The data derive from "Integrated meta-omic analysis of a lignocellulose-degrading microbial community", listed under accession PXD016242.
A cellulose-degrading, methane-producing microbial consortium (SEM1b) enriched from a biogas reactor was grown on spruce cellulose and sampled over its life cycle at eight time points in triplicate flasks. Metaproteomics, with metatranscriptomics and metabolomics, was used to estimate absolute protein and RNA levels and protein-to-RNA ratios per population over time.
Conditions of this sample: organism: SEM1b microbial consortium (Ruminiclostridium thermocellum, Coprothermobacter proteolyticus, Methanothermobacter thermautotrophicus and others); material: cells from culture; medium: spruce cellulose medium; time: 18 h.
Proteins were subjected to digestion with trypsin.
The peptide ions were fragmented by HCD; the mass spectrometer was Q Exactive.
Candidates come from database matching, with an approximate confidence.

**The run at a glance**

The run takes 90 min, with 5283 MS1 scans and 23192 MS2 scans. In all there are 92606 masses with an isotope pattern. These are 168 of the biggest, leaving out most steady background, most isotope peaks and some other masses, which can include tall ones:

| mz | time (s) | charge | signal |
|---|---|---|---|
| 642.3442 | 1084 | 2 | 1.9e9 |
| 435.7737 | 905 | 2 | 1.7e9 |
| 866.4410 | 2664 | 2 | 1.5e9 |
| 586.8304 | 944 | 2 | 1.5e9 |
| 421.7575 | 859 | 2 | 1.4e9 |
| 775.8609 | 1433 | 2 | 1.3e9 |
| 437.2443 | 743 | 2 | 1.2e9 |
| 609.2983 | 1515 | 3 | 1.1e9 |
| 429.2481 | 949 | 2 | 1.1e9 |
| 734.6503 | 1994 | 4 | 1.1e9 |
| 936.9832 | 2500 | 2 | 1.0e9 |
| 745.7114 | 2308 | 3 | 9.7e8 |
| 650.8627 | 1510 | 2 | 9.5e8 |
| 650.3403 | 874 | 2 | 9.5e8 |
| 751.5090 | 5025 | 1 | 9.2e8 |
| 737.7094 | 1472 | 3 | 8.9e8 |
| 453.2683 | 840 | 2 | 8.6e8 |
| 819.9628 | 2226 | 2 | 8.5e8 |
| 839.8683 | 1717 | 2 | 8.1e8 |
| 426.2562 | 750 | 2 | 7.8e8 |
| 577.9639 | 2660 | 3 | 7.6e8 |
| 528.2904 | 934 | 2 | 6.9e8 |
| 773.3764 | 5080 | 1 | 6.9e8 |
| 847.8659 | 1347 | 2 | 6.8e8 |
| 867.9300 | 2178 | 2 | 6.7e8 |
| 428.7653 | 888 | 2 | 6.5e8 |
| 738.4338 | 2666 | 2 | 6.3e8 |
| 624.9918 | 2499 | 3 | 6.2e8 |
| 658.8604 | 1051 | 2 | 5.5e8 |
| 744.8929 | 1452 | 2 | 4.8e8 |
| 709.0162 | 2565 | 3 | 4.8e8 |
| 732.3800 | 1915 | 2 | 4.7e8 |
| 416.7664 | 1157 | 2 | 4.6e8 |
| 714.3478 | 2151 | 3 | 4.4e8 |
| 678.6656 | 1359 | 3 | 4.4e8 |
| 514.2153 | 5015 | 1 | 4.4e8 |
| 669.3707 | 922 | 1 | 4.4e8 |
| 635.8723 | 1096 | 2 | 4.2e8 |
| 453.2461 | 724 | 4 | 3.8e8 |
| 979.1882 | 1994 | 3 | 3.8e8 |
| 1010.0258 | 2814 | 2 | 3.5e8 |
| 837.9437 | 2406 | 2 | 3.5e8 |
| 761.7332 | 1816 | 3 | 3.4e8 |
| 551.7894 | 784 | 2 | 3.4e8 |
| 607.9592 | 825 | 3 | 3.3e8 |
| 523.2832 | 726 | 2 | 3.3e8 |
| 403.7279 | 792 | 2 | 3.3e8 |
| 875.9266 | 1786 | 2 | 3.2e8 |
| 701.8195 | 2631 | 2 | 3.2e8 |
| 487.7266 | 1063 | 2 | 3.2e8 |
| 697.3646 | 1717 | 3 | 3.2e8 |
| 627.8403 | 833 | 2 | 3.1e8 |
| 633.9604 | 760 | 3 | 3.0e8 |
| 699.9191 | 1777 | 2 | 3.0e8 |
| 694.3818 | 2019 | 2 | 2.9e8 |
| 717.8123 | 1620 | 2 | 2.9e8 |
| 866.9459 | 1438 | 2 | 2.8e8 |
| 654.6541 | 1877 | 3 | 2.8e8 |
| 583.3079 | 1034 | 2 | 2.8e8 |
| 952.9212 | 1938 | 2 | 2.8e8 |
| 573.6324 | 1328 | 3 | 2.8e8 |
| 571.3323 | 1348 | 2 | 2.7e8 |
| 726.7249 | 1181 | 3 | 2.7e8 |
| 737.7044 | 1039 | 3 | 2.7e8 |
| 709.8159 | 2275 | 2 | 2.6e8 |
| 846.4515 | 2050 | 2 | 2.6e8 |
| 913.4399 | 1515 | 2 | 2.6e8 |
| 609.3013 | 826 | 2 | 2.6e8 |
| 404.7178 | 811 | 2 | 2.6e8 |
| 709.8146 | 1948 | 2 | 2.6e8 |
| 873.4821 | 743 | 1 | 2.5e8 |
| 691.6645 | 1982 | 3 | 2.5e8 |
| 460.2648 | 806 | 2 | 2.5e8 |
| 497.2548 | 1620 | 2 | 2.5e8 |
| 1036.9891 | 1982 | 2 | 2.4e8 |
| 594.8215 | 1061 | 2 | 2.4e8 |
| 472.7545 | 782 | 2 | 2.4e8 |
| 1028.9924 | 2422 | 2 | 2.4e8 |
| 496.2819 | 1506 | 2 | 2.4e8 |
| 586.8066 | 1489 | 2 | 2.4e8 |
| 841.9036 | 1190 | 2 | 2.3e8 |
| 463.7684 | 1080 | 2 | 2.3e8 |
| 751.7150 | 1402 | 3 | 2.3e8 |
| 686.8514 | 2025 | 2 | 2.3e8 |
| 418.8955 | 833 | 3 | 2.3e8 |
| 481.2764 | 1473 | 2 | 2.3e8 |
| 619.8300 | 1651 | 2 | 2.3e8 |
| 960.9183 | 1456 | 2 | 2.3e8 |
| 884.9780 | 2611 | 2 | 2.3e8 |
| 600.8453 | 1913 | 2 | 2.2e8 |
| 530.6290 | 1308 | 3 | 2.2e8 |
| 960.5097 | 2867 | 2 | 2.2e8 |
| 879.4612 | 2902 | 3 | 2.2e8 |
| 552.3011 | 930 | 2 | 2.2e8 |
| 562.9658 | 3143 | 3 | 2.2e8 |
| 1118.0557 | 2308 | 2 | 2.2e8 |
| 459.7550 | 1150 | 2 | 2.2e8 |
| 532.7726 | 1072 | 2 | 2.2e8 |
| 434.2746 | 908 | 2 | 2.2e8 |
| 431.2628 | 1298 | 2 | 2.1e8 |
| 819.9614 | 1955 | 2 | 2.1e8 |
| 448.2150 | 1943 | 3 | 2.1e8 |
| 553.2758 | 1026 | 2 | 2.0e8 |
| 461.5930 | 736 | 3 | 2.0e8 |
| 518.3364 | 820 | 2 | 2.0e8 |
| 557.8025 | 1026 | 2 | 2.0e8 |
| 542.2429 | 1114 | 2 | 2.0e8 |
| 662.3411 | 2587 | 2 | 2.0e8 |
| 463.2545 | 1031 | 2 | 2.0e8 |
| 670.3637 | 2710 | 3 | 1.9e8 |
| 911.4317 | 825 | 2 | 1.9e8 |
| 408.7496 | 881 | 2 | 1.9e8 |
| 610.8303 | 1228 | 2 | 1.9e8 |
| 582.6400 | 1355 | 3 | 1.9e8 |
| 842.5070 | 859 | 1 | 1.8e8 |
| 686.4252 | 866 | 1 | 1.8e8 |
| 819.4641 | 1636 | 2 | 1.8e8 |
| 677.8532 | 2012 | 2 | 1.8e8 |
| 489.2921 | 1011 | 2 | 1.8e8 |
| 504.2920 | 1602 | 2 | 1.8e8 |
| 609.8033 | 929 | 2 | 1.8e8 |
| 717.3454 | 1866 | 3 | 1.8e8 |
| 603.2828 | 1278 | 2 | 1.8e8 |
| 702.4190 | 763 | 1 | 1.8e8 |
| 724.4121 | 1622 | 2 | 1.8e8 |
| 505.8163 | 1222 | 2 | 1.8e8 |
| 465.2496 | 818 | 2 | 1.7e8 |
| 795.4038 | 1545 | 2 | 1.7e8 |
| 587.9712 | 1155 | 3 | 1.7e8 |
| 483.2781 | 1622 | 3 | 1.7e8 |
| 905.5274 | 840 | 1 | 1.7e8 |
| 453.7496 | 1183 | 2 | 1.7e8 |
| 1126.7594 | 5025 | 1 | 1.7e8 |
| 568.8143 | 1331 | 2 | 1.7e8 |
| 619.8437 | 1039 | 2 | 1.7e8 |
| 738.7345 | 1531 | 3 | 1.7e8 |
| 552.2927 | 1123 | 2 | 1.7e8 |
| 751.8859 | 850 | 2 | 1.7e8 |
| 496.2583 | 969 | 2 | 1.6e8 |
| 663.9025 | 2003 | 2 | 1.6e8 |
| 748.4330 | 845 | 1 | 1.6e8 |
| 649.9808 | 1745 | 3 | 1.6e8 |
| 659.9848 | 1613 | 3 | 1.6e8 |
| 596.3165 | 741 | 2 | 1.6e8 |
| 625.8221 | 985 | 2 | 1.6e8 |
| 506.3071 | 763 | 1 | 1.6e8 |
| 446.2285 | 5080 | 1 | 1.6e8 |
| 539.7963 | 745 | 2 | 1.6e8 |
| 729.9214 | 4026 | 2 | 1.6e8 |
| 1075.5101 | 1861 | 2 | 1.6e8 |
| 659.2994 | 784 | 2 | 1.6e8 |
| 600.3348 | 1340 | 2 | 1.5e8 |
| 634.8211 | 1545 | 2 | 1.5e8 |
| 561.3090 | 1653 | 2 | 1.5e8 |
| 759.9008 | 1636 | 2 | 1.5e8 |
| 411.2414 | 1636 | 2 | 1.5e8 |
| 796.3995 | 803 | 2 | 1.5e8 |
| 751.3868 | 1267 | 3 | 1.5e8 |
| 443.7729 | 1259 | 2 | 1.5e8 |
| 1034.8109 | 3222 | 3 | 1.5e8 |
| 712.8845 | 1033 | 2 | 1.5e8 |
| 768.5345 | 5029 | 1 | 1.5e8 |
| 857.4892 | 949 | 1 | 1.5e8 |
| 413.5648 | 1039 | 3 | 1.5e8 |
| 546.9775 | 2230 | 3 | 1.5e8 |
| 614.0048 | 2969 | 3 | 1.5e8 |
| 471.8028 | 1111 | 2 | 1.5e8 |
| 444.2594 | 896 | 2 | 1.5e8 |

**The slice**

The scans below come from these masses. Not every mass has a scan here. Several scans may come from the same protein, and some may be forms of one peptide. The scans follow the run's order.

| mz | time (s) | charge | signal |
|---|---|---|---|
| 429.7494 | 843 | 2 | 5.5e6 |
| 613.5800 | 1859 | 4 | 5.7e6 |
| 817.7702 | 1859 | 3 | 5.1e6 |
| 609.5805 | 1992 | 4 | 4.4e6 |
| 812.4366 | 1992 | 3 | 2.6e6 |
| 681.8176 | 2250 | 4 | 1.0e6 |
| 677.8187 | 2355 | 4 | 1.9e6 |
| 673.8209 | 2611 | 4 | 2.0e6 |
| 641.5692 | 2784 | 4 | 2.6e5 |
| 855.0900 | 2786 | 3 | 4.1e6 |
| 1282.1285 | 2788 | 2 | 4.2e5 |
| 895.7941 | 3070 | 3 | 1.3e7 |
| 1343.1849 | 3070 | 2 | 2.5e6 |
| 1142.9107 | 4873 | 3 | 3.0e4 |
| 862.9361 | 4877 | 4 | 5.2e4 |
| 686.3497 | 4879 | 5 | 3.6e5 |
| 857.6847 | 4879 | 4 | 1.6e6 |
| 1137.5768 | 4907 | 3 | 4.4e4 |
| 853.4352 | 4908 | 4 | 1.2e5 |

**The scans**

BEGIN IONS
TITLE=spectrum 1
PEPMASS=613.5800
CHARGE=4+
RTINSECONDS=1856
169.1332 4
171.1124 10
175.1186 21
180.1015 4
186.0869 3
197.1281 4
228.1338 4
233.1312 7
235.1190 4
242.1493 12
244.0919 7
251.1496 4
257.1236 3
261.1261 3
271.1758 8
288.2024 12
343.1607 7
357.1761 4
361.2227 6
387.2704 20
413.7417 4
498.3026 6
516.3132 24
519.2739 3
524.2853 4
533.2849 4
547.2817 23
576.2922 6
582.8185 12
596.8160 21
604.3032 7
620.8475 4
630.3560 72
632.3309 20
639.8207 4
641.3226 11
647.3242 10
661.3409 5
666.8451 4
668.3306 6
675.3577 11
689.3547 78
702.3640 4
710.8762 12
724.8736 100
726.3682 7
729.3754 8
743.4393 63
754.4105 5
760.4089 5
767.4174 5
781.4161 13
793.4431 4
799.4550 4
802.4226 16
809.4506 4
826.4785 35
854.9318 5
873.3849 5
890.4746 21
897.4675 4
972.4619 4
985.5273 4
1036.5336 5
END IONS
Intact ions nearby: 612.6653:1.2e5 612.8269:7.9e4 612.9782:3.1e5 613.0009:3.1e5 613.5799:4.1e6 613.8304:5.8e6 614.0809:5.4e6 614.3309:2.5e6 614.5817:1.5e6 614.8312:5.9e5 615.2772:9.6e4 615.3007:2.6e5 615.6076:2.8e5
Candidate sequences:
1. LGAFYHLPHGVANALM[Oxidation]INEVIR (high, 99%)
Explained peaks: {"y1": 175.1186, "y2": 288.2024, "y3": 387.2704, "y4": 516.3132, "y5": 630.3560, "y6": 743.4393, "y7": 890.4746, "b2": 171.1124, "b3": 242.1493, "b7": 802.4226, "b9": 1036.5336, "b10^2": 547.2817, "b11^2": 596.8160, "b12^2": 632.3309, "b13^2": 689.3547, "b14^2": 724.8736, "b15^2": 781.4161, "b16^2": 854.9318, "y2-NH3": 271.1758, "y4-H2O": 498.3026, "y7-CH4SO": 826.4785, "internal AN": 186.0869, "internal IN": 228.1338, "internal LM[Oxidation]-CO": 233.1312, "internal PH": 235.1190, "internal NE": 244.0919, "internal HL": 251.1496, "internal ANA": 257.1236, "internal LM[Oxidation]": 261.1261, "internal NEV": 343.1607, "internal INE": 357.1761}

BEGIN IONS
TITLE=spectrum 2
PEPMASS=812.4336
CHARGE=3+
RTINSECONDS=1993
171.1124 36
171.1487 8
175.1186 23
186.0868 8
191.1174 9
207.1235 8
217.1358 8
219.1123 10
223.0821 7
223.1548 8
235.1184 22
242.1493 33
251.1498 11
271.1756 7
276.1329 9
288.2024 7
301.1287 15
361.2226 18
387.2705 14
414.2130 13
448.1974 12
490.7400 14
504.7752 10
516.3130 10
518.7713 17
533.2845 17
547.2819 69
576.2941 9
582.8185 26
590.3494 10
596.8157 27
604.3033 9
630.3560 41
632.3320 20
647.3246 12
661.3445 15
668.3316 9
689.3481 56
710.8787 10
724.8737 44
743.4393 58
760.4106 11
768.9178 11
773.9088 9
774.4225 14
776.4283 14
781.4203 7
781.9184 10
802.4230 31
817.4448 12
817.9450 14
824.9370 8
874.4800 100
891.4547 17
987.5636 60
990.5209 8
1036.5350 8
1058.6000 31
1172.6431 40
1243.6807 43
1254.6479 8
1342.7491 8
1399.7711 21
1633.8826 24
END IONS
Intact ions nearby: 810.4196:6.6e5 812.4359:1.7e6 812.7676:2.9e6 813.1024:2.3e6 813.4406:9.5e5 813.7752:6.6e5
Relative to scan 1, this peptide measures about 16.01 Da lighter. The peaks in common include scan 1's b14^2, b15^2, y1, y2, y3, y4, y5 and y6. Moved by the same mass: scan 1's y7 to 874.4800.
Candidate sequences:
1. LGAFYHLPHGVANALMINEVIR (fairly high, 90%)
Explained peaks: {"y1": 175.1186, "y2": 288.2024, "y3": 387.2705, "y4": 516.3130, "y5": 630.3560, "y6": 743.4393, "y7": 874.4800, "y8": 987.5636, "y9": 1058.6000, "y10": 1172.6431, "y11": 1243.6807, "y12": 1342.7491, "y13": 1399.7711, "y14^2": 768.9178, "y15": 1633.8826, "y15^2": 817.4448, "b2": 171.1124, "b3": 242.1493, "b7": 802.4230, "b9": 1036.5350, "b9^2": 518.7713, "b10^2": 547.2819, "b11^2": 596.8157, "b12^2": 632.3320, "b14^2": 724.8737, "b15^2": 781.4203, "y2-NH3": 271.1756, "y14-NH3^2": 760.4106, "internal AN": 186.0868, "internal AF-CO": 191.1174, "internal PH-CO": 207.1235, "internal AF": 219.1123, "internal HL-CO": 223.1548, "internal PH": 235.1184, "internal HL": 251.1498, "internal GAF": 276.1329, "internal YH": 301.1287, "internal YHL": 414.2130, "internal FYH": 448.1974, "b15^2+i": 781.9184, "y15^2+i": 817.9450}

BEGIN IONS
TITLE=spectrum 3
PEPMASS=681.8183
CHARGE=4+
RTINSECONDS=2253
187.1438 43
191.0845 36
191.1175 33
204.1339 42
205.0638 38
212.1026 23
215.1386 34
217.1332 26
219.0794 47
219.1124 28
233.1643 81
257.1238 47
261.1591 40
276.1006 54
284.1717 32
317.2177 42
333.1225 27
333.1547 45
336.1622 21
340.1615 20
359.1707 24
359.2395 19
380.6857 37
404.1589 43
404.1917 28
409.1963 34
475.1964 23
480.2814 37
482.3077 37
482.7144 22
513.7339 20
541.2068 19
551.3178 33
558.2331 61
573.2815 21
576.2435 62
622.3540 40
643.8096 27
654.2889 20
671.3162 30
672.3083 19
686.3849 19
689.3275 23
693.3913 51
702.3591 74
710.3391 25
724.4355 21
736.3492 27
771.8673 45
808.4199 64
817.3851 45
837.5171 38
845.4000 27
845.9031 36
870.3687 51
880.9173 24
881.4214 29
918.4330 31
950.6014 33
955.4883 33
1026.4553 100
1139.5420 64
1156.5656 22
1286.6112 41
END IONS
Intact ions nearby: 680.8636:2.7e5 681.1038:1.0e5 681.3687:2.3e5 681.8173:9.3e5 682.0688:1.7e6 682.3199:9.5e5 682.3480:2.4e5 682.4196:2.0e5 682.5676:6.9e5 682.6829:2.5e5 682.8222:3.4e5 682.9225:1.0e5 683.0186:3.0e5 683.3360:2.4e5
Candidate sequences:
1. M[Oxidation]ANAATIAGM[Oxidation]AFANAFLGVC[Carbamidomethyl]HSMAHK (high, 99%)
Explained peaks: {"y2": 284.1717, "y5": 573.2815, "y6": 710.3391, "y7": 870.3687, "y9": 1026.4553, "y9^2": 513.7339, "y10": 1139.5420, "y11": 1286.6112, "y11^2": 643.8096, "y13^2": 736.3492, "y14^2": 771.8673, "y15^2": 845.4000, "y16^2": 880.9173, "b2": 219.0794, "b3": 333.1225, "b4": 404.1589, "b5": 475.1964, "b6": 576.2435, "b7": 689.3275, "b9": 817.3851, "b4-CH4SO": 340.1615, "b6-H2O": 558.2331, "b7-H2O": 671.3162, "a2": 191.0845, "internal ANA": 257.1238, "internal AGM[Oxidation]": 276.1006, "internal FAN": 333.1547, "internal AFAN": 404.1917, "y15^2+i": 845.9031, "y16^2+i": 881.4214}

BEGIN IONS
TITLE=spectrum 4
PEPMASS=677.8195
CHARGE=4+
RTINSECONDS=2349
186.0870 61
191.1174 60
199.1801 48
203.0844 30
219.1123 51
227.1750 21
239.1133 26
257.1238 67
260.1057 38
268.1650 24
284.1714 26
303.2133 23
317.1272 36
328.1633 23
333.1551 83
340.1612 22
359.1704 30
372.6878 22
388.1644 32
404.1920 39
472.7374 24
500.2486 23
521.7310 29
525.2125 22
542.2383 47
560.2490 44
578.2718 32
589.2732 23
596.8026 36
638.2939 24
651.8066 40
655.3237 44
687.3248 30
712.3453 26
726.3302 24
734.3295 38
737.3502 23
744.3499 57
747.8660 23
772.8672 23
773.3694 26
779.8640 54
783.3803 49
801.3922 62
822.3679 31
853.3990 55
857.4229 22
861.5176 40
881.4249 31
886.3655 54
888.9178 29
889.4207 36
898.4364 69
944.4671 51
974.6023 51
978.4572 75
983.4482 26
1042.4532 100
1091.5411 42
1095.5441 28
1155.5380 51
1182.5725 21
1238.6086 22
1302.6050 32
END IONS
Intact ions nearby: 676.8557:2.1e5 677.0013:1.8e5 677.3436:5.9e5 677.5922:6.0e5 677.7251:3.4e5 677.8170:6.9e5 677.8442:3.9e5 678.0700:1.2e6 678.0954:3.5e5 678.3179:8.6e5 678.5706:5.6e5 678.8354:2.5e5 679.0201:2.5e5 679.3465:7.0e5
Against scan 3, this peptide measures about 16.00 Da lighter. Recurring here: that scan's y2. Shifted by that mass: scan 3's b2 to 203.0844, b3 to 317.1272, b4 to 388.1644, b6 to 560.2490, b9 to 801.3922.
Candidate sequences:
1. MANAATIAGMAFANAFLGVC[Carbamidomethyl]HSM[Oxidation]AHK (high, 99%)
Explained peaks: {"y2": 284.1714, "y5": 589.2732, "y6": 726.3302, "y7": 886.3655, "y9": 1042.4532, "y9^2": 521.7310, "y10": 1155.5380, "y10^2": 578.2718, "y11": 1302.6050, "y11^2": 651.8066, "y12^2": 687.3248, "y13^2": 744.3499, "y14^2": 779.8640, "y15^2": 853.3990, "y16^2": 888.9178, "b2": 203.0844, "b3": 317.1272, "b4": 388.1644, "b6": 560.2490, "b9": 801.3922, "y7-CH4SO": 822.3679, "y9-CH4SO": 978.4572, "y10-CH4SO": 1091.5411, "y11-CH4SO": 1238.6086, "y13-CH4SO^2": 712.3453, "y14-CH4SO^2": 747.8660, "b6-H2O": 542.2383, "b7-H2O": 655.3237, "b9-H2O": 783.3803, "internal ANA": 257.1238, "internal AGM": 260.1057, "internal ANAA": 328.1633, "internal FAN": 333.1551, "internal AFAN": 404.1920, "y16^2+i": 889.4207}

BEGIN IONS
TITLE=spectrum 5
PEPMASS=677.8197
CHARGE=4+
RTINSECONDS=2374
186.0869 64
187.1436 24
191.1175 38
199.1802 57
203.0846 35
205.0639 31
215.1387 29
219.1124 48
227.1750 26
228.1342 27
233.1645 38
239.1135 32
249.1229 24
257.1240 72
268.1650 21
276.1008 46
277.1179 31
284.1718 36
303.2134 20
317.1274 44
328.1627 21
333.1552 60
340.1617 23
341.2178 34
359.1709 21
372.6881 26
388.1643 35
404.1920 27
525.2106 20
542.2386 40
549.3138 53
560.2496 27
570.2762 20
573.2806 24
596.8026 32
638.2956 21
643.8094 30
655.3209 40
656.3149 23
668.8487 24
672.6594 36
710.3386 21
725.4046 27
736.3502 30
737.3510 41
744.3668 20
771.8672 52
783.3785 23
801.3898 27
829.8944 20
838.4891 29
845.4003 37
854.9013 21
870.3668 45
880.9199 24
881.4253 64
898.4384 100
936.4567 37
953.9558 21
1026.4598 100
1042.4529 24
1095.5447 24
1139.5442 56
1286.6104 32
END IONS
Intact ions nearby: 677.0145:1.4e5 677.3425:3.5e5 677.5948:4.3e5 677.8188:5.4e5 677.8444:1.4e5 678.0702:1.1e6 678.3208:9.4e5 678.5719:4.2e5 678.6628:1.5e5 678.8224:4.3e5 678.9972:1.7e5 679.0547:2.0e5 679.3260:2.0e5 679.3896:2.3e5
Same precursor as scan 4 and at about the same time. A modification may sit on another residue here, which would move the fragments between the two sites. The peaks in common include scan 4's b2, b3, b4, b6, b9 and y2.
Candidate sequences:
1. MANAATIAGM[Oxidation]AFANAFLGVC[Carbamidomethyl]HSMAHK (high, 99%)
Explained peaks: {"y2": 284.1718, "y5": 573.2806, "y6": 710.3386, "y7": 870.3668, "y9": 1026.4598, "y10": 1139.5442, "y10^2": 570.2762, "y11": 1286.6104, "y11^2": 643.8094, "y13^2": 736.3502, "y14^2": 771.8672, "y15^2": 845.4003, "y16^2": 880.9199, "b2": 203.0846, "b3": 317.1274, "b4": 388.1643, "b6": 560.2496, "b8": 744.3668, "b9": 801.3898, "b6-H2O": 542.2386, "b7-H2O": 655.3209, "b9-H2O": 783.3785, "internal ANA": 257.1240, "internal AGM[Oxidation]": 276.1008, "internal ANAA": 328.1627, "internal FAN": 333.1552, "internal AFAN": 404.1920}

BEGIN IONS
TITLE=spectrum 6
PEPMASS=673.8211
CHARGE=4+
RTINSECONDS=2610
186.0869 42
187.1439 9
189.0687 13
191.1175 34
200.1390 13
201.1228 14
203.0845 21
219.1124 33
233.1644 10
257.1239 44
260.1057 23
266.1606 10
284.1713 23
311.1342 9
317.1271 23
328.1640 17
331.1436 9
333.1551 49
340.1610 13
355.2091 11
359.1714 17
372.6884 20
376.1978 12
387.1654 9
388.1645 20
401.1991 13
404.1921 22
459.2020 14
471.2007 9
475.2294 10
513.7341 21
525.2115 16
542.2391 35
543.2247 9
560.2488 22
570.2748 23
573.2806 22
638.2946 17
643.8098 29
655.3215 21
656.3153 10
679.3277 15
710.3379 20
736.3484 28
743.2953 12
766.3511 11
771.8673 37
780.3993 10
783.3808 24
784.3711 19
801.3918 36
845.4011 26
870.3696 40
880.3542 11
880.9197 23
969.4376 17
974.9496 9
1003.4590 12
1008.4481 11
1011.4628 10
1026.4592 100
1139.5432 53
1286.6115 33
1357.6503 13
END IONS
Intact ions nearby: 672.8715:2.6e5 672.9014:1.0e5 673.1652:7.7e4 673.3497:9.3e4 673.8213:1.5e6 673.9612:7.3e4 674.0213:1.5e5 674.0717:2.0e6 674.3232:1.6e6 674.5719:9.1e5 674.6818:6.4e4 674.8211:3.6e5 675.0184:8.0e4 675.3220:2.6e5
Relative to scan 4, the neutral mass is about 15.99 Da lighter. Shared peaks include that scan's b2, b3, b4, b6, b9 and y2. Moved by the same mass, divided by the ion's charge: scan 4's y5 to 573.2806, y6 to 710.3379, y7 to 870.3696, y9 to 1026.4592, y9^2 to 513.7341.
Candidate sequences:
1. MANAATIAGMAFANAFLGVC[Carbamidomethyl]HSMAHK (high, 99%)
Explained peaks: {"y2": 284.1713, "y3": 355.2091, "y5": 573.2806, "y6": 710.3379, "y7": 870.3696, "y8": 969.4376, "y9": 1026.4592, "y9^2": 513.7341, "y10": 1139.5432, "y10^2": 570.2748, "y11": 1286.6115, "y11^2": 643.8098, "y12": 1357.6503, "y12^2": 679.3277, "y13^2": 736.3484, "y14^2": 771.8673, "y15^2": 845.4011, "y16^2": 880.9197, "y18^2": 974.9496, "b2": 203.0845, "b3": 317.1271, "b4": 388.1645, "b5": 459.2020, "b6": 560.2488, "b9": 801.3918, "b11": 1003.4590, "y2-H2O": 266.1606, "y9-H2O": 1008.4481, "b6-H2O": 542.2391, "b6-NH3": 543.2247, "b7-H2O": 655.3215, "b9-H2O": 783.3808, "b9-NH3": 784.3711, "internal AN": 186.0869, "internal GM": 189.0687, "internal AF-CO": 191.1175, "internal AF": 219.1124, "internal ANA": 257.1239, "internal VC[Carbamidomethyl]": 260.1057, "internal AGMA": 331.1436, "internal FAN": 333.1551, "internal AFAN": 404.1921}

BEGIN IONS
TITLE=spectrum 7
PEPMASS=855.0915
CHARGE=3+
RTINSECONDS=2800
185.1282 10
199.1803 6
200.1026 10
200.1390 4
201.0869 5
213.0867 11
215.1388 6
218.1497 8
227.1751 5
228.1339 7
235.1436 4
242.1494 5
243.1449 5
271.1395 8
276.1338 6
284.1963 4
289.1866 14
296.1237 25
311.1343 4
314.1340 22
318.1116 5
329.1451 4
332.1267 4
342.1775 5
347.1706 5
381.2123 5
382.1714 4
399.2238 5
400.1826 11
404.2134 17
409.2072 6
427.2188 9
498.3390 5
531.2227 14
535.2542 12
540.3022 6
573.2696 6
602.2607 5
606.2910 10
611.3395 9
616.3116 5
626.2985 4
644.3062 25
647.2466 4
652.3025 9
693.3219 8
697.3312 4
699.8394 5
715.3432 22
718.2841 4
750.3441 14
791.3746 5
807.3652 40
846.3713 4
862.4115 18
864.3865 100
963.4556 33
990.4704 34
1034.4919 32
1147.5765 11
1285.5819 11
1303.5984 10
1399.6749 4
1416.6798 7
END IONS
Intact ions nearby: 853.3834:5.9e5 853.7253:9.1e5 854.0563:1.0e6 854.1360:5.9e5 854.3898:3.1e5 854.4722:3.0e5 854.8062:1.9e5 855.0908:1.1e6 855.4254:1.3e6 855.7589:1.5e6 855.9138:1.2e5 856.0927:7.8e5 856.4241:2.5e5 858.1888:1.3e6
Candidate sequences:
1. AGAAEMLAFQPDTIIAVGGGSAMDAAK (high, 99%)
Explained peaks: {"y2": 218.1497, "y3": 289.1866, "y4": 404.2134, "y5": 535.2542, "y6": 606.2910, "y7": 693.3219, "y8": 750.3441, "y9": 807.3652, "y10": 864.3865, "y11": 963.4556, "y12": 1034.4919, "y13": 1147.5765, "b3": 200.1026, "b4": 271.1395, "b5": 400.1826, "b6": 531.2227, "b7": 644.3062, "b8": 715.3432, "b9": 862.4115, "b10": 990.4704, "b13": 1303.5984, "b14": 1416.6798, "y2-H2O": 200.1390, "y10-H2O": 846.3713, "b5-H2O": 382.1714, "b7-H2O": 626.2985, "b8-H2O": 697.3312, "b13-H2O": 1285.5819, "a4": 243.1449, "a7": 616.3116, "internal LA": 185.1282, "internal II-CO": 199.1803, "internal AE": 201.0869, "internal PD": 213.0867, "internal TI": 215.1388, "internal II": 227.1751, "internal AVG": 228.1339, "internal FQ": 276.1338, "internal IAV": 284.1963, "internal PDT-H2O": 296.1237, "internal PDT": 314.1340, "internal AMD": 318.1116, "internal GAAE": 329.1451, "internal AEM": 332.1267, "internal AFQ": 347.1706, "internal PDTI": 427.2188, "internal PDTII": 540.3022, "internal PDTIIA": 611.3395}

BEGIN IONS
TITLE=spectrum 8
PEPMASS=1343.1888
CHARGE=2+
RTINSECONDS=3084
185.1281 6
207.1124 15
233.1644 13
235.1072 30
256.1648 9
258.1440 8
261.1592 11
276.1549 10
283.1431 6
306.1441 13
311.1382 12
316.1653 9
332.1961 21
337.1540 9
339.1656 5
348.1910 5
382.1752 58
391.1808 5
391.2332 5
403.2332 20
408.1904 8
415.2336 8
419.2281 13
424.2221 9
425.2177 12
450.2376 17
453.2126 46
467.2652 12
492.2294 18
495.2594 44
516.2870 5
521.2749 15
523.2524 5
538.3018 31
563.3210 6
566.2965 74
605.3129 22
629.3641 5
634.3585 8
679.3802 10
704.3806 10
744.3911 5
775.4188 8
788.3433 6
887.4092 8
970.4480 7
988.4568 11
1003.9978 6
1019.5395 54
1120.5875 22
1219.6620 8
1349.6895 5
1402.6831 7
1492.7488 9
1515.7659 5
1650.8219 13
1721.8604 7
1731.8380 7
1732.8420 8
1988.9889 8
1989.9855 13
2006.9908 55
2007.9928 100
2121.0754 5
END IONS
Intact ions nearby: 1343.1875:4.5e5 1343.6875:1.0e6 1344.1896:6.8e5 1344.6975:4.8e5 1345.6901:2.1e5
Candidate sequences:
1. AYFIAIPTSAGTGSEVTPFAVITDEK (high, 99%)
Explained peaks: {"y2": 276.1549, "y3": 391.1808, "y4": 492.2294, "y5": 605.3129, "y6": 704.3806, "y7": 775.4188, "y9": 1019.5395, "y10": 1120.5875, "y11": 1219.6620, "y14": 1492.7488, "y16": 1650.8219, "y17": 1721.8604, "y20": 2006.9908, "y20^2": 1003.9978, "b2": 235.1072, "b3": 382.1752, "b4": 495.2594, "b5": 566.2965, "b6": 679.3802, "y2-H2O": 258.1440, "y20-H2O": 1988.9889, "a2": 207.1124, "a4": 467.2652, "a5": 538.3018, "internal IA": 185.1281, "internal FI-CO": 233.1644, "internal FI": 261.1592, "internal YF-CO": 283.1431, "internal YF": 311.1382, "internal PFA": 316.1653, "internal FIA": 332.1961, "internal PFAV": 415.2336, "internal YFI": 424.2221, "internal PFAVIT": 629.3641, "y20-H2O+i": 1989.9855, "y20+i": 2007.9928}

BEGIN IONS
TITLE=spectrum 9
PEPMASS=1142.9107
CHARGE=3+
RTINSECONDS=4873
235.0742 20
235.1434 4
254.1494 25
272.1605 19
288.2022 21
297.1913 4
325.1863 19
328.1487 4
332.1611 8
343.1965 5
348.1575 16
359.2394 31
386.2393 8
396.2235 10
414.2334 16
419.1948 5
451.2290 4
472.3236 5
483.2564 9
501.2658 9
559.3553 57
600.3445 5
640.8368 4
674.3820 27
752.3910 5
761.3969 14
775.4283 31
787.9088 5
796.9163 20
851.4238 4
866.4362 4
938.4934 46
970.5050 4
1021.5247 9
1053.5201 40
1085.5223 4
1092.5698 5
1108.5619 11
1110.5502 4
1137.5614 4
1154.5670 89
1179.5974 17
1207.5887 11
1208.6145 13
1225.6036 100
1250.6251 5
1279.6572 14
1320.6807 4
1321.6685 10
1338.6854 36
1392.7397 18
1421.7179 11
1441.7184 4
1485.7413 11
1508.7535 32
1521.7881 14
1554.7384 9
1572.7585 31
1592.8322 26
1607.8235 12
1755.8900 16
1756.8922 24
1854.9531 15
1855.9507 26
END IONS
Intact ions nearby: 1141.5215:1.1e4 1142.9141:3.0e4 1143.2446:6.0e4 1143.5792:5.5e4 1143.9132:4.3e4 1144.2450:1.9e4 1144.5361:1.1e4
Candidate sequences:
1. GLTAASGIDALTHALEAYVSM[Oxidation]LATDYTDSLALR (high, 99%)
Explained peaks: {"y2": 288.2022, "y3": 359.2394, "y4": 472.3236, "y5": 559.3553, "y6": 674.3820, "y7": 775.4283, "y8": 938.4934, "y9": 1053.5201, "y10": 1154.5670, "y11": 1225.6036, "y12": 1338.6854, "y14": 1572.7585, "b3": 272.1605, "b4": 343.1965, "b5": 414.2334, "b6": 501.2658, "b13": 1208.6145, "b14": 1279.6572, "b15": 1392.7397, "b16": 1521.7881, "b16^2": 761.3969, "b17": 1592.8322, "b17^2": 796.9163, "b18": 1755.8900, "b19": 1854.9531, "y11-H2O": 1207.5887, "y12-H2O": 1320.6807, "y12-NH3": 1321.6685, "y13-CH4SO": 1421.7179, "y14-CH4SO": 1508.7535, "y14-H2O": 1554.7384, "y15-CH4SO": 1607.8235, "b3-H2O": 254.1494, "b4-H2O": 325.1863, "b5-H2O": 396.2235, "b6-H2O": 483.2564, "b16-H2O^2": 752.3910, "b17-H2O^2": 787.9088, "a5": 386.2393, "internal SM[Oxidation]": 235.0742, "internal M[Oxidation]LA": 332.1611, "internal SM[Oxidation]L": 348.1575, "internal SM[Oxidation]LA": 419.1948, "internal HALE": 451.2290, "b18+i": 1756.8922, "b19+i": 1855.9507}

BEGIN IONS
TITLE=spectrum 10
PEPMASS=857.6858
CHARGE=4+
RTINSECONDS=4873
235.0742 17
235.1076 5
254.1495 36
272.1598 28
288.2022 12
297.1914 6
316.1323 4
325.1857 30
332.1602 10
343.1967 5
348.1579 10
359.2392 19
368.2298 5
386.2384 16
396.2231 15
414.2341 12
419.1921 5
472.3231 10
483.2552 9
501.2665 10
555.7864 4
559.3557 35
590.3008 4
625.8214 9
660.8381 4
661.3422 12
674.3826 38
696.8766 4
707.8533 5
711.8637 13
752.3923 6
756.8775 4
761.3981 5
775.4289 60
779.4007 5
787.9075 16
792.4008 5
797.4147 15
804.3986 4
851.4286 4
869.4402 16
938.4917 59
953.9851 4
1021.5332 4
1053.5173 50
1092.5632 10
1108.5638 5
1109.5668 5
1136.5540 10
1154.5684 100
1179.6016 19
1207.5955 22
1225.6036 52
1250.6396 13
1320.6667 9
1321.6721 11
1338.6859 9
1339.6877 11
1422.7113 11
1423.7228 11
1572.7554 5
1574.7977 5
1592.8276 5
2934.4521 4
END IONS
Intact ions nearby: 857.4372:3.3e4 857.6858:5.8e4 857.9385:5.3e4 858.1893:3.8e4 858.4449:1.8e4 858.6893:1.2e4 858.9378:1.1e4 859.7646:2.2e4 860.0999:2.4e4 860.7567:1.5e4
Candidate sequences:
1. GLTAASGIDALTHALEAYVSM[Oxidation]LATDYTDSLALR isolated at M+1 (high, 99%)
Explained peaks: {"y2": 288.2022, "y3": 359.2392, "y4": 472.3231, "y5": 559.3557, "y6": 674.3826, "y7": 775.4289, "y8": 938.4917, "y9": 1053.5173, "y10": 1154.5684, "y11": 1225.6036, "y12": 1338.6859, "y14": 1572.7554, "b3": 272.1598, "b4": 343.1967, "b5": 414.2341, "b6": 501.2665, "b15^2": 696.8766, "b16^2": 761.3981, "b17": 1592.8276, "y10-H2O": 1136.5540, "y11-H2O": 1207.5955, "y12-H2O": 1320.6667, "y12-NH3": 1321.6721, "y12-H2O^2": 660.8381, "b3-H2O": 254.1495, "b4-H2O": 325.1857, "b5-H2O": 396.2231, "b6-H2O": 483.2552, "b16-H2O^2": 752.3923, "b17-H2O^2": 787.9075, "b18-H2O^2": 869.4402, "a5": 386.2384, "internal SM[Oxidation]": 235.0742, "internal AY": 235.1076, "internal SM[Oxidation]L": 348.1579, "internal SM[Oxidation]LA": 419.1921, "y12-H2O^2+i": 661.3422, "y12+i": 1339.6877}

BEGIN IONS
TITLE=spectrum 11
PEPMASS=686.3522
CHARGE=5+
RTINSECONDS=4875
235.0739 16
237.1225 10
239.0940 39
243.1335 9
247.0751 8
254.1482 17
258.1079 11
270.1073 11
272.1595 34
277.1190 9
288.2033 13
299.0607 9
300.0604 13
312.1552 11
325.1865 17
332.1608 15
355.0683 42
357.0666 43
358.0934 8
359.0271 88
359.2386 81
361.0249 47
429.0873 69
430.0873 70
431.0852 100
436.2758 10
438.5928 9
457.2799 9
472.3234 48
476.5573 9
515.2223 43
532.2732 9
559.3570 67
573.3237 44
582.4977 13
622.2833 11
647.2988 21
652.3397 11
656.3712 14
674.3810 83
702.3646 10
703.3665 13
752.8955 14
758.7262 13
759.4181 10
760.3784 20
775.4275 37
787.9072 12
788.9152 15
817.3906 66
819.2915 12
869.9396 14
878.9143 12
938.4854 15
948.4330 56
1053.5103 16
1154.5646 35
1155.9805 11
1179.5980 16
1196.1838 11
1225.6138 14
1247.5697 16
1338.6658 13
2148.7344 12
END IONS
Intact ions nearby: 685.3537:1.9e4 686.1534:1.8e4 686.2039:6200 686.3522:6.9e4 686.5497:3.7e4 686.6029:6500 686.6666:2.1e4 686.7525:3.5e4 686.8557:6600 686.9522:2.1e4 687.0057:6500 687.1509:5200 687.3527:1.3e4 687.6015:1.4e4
Candidate sequences:
1. GLTAASGIDALTHALEAYVSM[Oxidation]LATDYTDSLALR isolated at M+1 (fairly high, 85%)
2. something unlisted (very low, 15%)
Explained peaks: {"y2": 288.2033, "y3": 359.2386, "y4": 472.3234, "y5": 559.3570, "y6": 674.3810, "y7": 775.4275, "y8": 938.4854, "y9": 1053.5103, "y10": 1154.5646, "y11": 1225.6138, "y12": 1338.6658, "b3": 272.1595, "y6-H2O": 656.3712, "b3-H2O": 254.1482, "b4-H2O": 325.1865, "b17-H2O^2": 787.9072, "internal M[Oxidation]LA": 332.1608}

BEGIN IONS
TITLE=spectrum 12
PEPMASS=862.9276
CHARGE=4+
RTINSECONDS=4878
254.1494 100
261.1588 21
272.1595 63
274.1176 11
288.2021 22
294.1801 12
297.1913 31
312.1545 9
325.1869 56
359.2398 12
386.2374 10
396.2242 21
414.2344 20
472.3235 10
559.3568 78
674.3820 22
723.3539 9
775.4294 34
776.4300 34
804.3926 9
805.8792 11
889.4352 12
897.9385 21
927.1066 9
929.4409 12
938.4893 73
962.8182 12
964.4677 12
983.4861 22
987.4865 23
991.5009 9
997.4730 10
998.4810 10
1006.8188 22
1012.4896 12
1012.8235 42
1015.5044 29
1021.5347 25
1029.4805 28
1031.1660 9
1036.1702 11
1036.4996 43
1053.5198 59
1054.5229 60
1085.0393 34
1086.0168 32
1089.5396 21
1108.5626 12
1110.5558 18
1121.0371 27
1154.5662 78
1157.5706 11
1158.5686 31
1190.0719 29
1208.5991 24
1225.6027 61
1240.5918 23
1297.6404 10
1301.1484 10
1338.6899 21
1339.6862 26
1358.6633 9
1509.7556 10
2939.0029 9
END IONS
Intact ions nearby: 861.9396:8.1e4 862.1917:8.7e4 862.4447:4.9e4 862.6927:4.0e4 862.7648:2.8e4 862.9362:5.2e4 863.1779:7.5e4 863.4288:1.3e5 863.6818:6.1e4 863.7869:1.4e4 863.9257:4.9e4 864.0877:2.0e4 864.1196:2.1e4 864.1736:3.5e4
Against scan 9, this peptide measures about 21.97 Da heavier. Recurring here: scan 9's y5, y6, y7, y8, y9, y10, y11 and y12.
Candidate sequences:
1. GLTAASGIDALTHALEAYVSM[Oxidation]LATDYTDSLALR and a sodium ion in place of a proton (+21.982 Da), position not fixed by the fragments (fairly high, 90%)
Explained peaks: {"y2": 288.2021, "y3": 359.2398, "y4": 472.3235, "y5": 559.3568, "y6": 674.3820, "y7": 775.4294, "y8": 938.4893, "y9": 1053.5198, "y10": 1154.5662, "y11": 1225.6027, "y12": 1338.6899, "y20^2": 1121.0371, "y26^3": 964.4677, "y27^3": 983.4861, "y28^3": 1012.4896, "y29^3": 1036.1702, "b3": 272.1595, "b5": 414.2344, "b18^2": 889.4352, "y9-NH3": 1036.4996, "b3-H2O": 254.1494, "b4-H2O": 325.1869, "b5-H2O": 396.2242, "a5": 386.2374, "y28^3+i": 1012.8235, "y9+i": 1054.5229, "y12+i": 1339.6862}

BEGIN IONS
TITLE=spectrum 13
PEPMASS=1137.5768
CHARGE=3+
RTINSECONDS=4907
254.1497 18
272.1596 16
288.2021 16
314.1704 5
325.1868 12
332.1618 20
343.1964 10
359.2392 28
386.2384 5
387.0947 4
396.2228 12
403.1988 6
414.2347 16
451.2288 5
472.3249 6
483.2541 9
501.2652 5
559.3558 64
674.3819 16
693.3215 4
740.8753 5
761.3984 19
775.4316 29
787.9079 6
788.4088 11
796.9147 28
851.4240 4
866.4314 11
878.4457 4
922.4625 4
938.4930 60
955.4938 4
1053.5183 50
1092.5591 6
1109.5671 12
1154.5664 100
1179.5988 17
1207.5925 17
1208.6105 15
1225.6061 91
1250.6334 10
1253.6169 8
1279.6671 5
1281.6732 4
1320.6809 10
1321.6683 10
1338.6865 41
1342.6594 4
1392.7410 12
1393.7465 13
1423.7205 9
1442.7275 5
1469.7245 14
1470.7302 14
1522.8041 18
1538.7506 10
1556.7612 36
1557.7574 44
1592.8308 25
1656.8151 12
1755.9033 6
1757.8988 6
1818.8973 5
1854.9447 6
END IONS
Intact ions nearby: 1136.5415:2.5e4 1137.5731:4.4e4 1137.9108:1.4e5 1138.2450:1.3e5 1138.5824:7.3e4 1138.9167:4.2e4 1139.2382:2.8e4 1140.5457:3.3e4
Compared with scan 9, this peptide measures about 16.00 Da lighter. The peaks in common include that scan's y5, y6, y7, y8, y9, y10, y11 and y12. Moved by the same mass: scan 9's y14 to 1556.7612.
Candidate sequences:
1. GLTAASGIDALTHALEAYVSMLATDYTDSLALR (high, 99%)
Explained peaks: {"y2": 288.2021, "y3": 359.2392, "y4": 472.3249, "y5": 559.3558, "y6": 674.3819, "y7": 775.4316, "y8": 938.4930, "y9": 1053.5183, "y10": 1154.5664, "y11": 1225.6061, "y12": 1338.6865, "y13": 1469.7245, "y14": 1556.7612, "y16": 1818.8973, "b3": 272.1596, "b4": 343.1964, "b5": 414.2347, "b6": 501.2652, "b14": 1279.6671, "b15": 1392.7410, "b16^2": 761.3984, "b17": 1592.8308, "b17^2": 796.9147, "b18": 1755.9033, "b18^2": 878.4457, "b19": 1854.9447, "b24^2": 1179.5988, "y11-H2O": 1207.5925, "y12-H2O": 1320.6809, "y12-NH3": 1321.6683, "y14-H2O": 1538.7506, "b3-H2O": 254.1497, "b4-H2O": 325.1868, "b5-H2O": 396.2228, "b6-H2O": 483.2541, "b17-H2O^2": 787.9079, "a5": 386.2384, "internal ALE": 314.1704, "internal SML": 332.1618, "internal SMLA": 403.1988, "internal HALE": 451.2288, "b15+i": 1393.7465, "y13+i": 1470.7302, "y14+i": 1557.7574}

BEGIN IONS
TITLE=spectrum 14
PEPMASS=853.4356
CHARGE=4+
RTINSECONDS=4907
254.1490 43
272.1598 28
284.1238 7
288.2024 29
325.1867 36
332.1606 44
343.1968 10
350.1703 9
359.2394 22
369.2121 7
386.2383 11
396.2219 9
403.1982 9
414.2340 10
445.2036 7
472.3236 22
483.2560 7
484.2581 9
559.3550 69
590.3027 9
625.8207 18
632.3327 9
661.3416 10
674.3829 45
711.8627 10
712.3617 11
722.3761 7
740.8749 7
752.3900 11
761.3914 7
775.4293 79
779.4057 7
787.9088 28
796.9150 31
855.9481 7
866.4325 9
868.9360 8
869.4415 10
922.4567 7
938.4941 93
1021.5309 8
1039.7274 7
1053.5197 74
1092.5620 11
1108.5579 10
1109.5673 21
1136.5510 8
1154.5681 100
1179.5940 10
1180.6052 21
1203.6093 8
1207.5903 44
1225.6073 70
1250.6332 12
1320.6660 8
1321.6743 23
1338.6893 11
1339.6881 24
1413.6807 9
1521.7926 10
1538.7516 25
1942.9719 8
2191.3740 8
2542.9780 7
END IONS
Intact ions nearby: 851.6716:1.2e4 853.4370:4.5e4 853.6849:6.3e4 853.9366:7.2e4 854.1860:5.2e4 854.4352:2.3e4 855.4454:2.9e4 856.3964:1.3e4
Same neutral mass as scan 13, in a different charge state and at about the same time. The peaks in common include scan 13's y5, y6, y7, y8, y9, y10, y11 and y12.
Candidate sequences:
1. GLTAASGIDALTHALEAYVSMLATDYTDSLALR (high, 99%)
Explained peaks: {"y2": 288.2024, "y3": 359.2394, "y4": 472.3236, "y5": 559.3550, "y6": 674.3829, "y7": 775.4293, "y8": 938.4941, "y9": 1053.5197, "y10": 1154.5681, "y11": 1225.6073, "y12": 1338.6893, "b3": 272.1598, "b4": 343.1968, "b5": 414.2340, "b16": 1521.7926, "b16^2": 761.3914, "b17^2": 796.9150, "b24^2": 1179.5940, "y10-H2O": 1136.5510, "y11-H2O": 1207.5903, "y12-H2O": 1320.6660, "y14-H2O": 1538.7516, "b3-H2O": 254.1490, "b4-H2O": 325.1867, "b5-H2O": 396.2219, "b6-H2O": 483.2560, "b16-H2O^2": 752.3900, "b17-H2O^2": 787.9088, "b18-H2O^2": 869.4415, "a5": 386.2383, "internal SML": 332.1606, "internal YVS": 350.1703, "internal SMLA": 403.1982}

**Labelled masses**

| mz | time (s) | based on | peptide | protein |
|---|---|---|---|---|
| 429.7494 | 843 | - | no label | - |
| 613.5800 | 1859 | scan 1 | LGAFYHLPHGVANALM[Oxidation]INEVIR | Aldehyde-alcohol dehydrogenase (A3DCI2) |
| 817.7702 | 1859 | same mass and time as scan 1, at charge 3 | LGAFYHLPHGVANALM[Oxidation]INEVIR | Aldehyde-alcohol dehydrogenase (A3DCI2) |
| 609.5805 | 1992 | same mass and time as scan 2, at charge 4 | LGAFYHLPHGVANALMINEVIR | Aldehyde-alcohol dehydrogenase (A3DCI2) |
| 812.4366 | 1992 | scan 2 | LGAFYHLPHGVANALMINEVIR | Aldehyde-alcohol dehydrogenase (A3DCI2) |
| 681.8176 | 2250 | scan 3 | M[Oxidation]ANAATIAGM[Oxidation]AFANAFLGVC[Carbamidomethyl]HSMAHK | Aldehyde-alcohol dehydrogenase (A3DCI2) |
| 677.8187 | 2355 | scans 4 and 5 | MANAATIAGM[Oxidation]AFANAFLGVC[Carbamidomethyl]HSMAHK | Aldehyde-alcohol dehydrogenase (A3DCI2) |
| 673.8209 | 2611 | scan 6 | MANAATIAGMAFANAFLGVC[Carbamidomethyl]HSMAHK | Aldehyde-alcohol dehydrogenase (A3DCI2) |
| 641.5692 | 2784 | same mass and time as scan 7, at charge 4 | AGAAEMLAFQPDTIIAVGGGSAMDAAK | Aldehyde-alcohol dehydrogenase (A3DCI2) |
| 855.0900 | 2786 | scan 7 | AGAAEMLAFQPDTIIAVGGGSAMDAAK | Aldehyde-alcohol dehydrogenase (A3DCI2) |
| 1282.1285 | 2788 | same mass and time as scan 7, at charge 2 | AGAAEMLAFQPDTIIAVGGGSAMDAAK | Aldehyde-alcohol dehydrogenase (A3DCI2) |
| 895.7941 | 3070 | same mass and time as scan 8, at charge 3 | AYFIAIPTSAGTGSEVTPFAVITDEK | Aldehyde-alcohol dehydrogenase (A3DCI2) |
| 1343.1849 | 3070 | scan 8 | AYFIAIPTSAGTGSEVTPFAVITDEK | Aldehyde-alcohol dehydrogenase (A3DCI2) |
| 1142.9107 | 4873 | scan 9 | GLTAASGIDALTHALEAYVSM[Oxidation]LATDYTDSLALR | Aldehyde-alcohol dehydrogenase (A3DCI2) |
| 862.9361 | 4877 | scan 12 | GLTAASGIDALTHALEAYVSM[Oxidation]LATDYTDSLALR + a sodium ion in place of a proton (+21.982 Da) (site open) | Aldehyde-alcohol dehydrogenase (A3DCI2) |
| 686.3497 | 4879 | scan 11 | GLTAASGIDALTHALEAYVSM[Oxidation]LATDYTDSLALR isolated at M+1 | Aldehyde-alcohol dehydrogenase (A3DCI2) |
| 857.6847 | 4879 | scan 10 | GLTAASGIDALTHALEAYVSM[Oxidation]LATDYTDSLALR isolated at M+1 | Aldehyde-alcohol dehydrogenase (A3DCI2) |
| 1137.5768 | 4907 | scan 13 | GLTAASGIDALTHALEAYVSMLATDYTDSLALR | Aldehyde-alcohol dehydrogenase (A3DCI2) |
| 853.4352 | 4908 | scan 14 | GLTAASGIDALTHALEAYVSMLATDYTDSLALR | Aldehyde-alcohol dehydrogenase (A3DCI2) |

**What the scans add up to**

- Scans 1, 2, 3, 4, 5, 6, 7, 8, 9, 10, 11, 12, 13 and 14: 5 peptides of Aldehyde-alcohol dehydrogenase (Cthe_0423, A3DCI2, Acetivibrio thermocellus). These scans cover residues 534-560, 597-622, 652-684 and 710-757 of its 873 residues.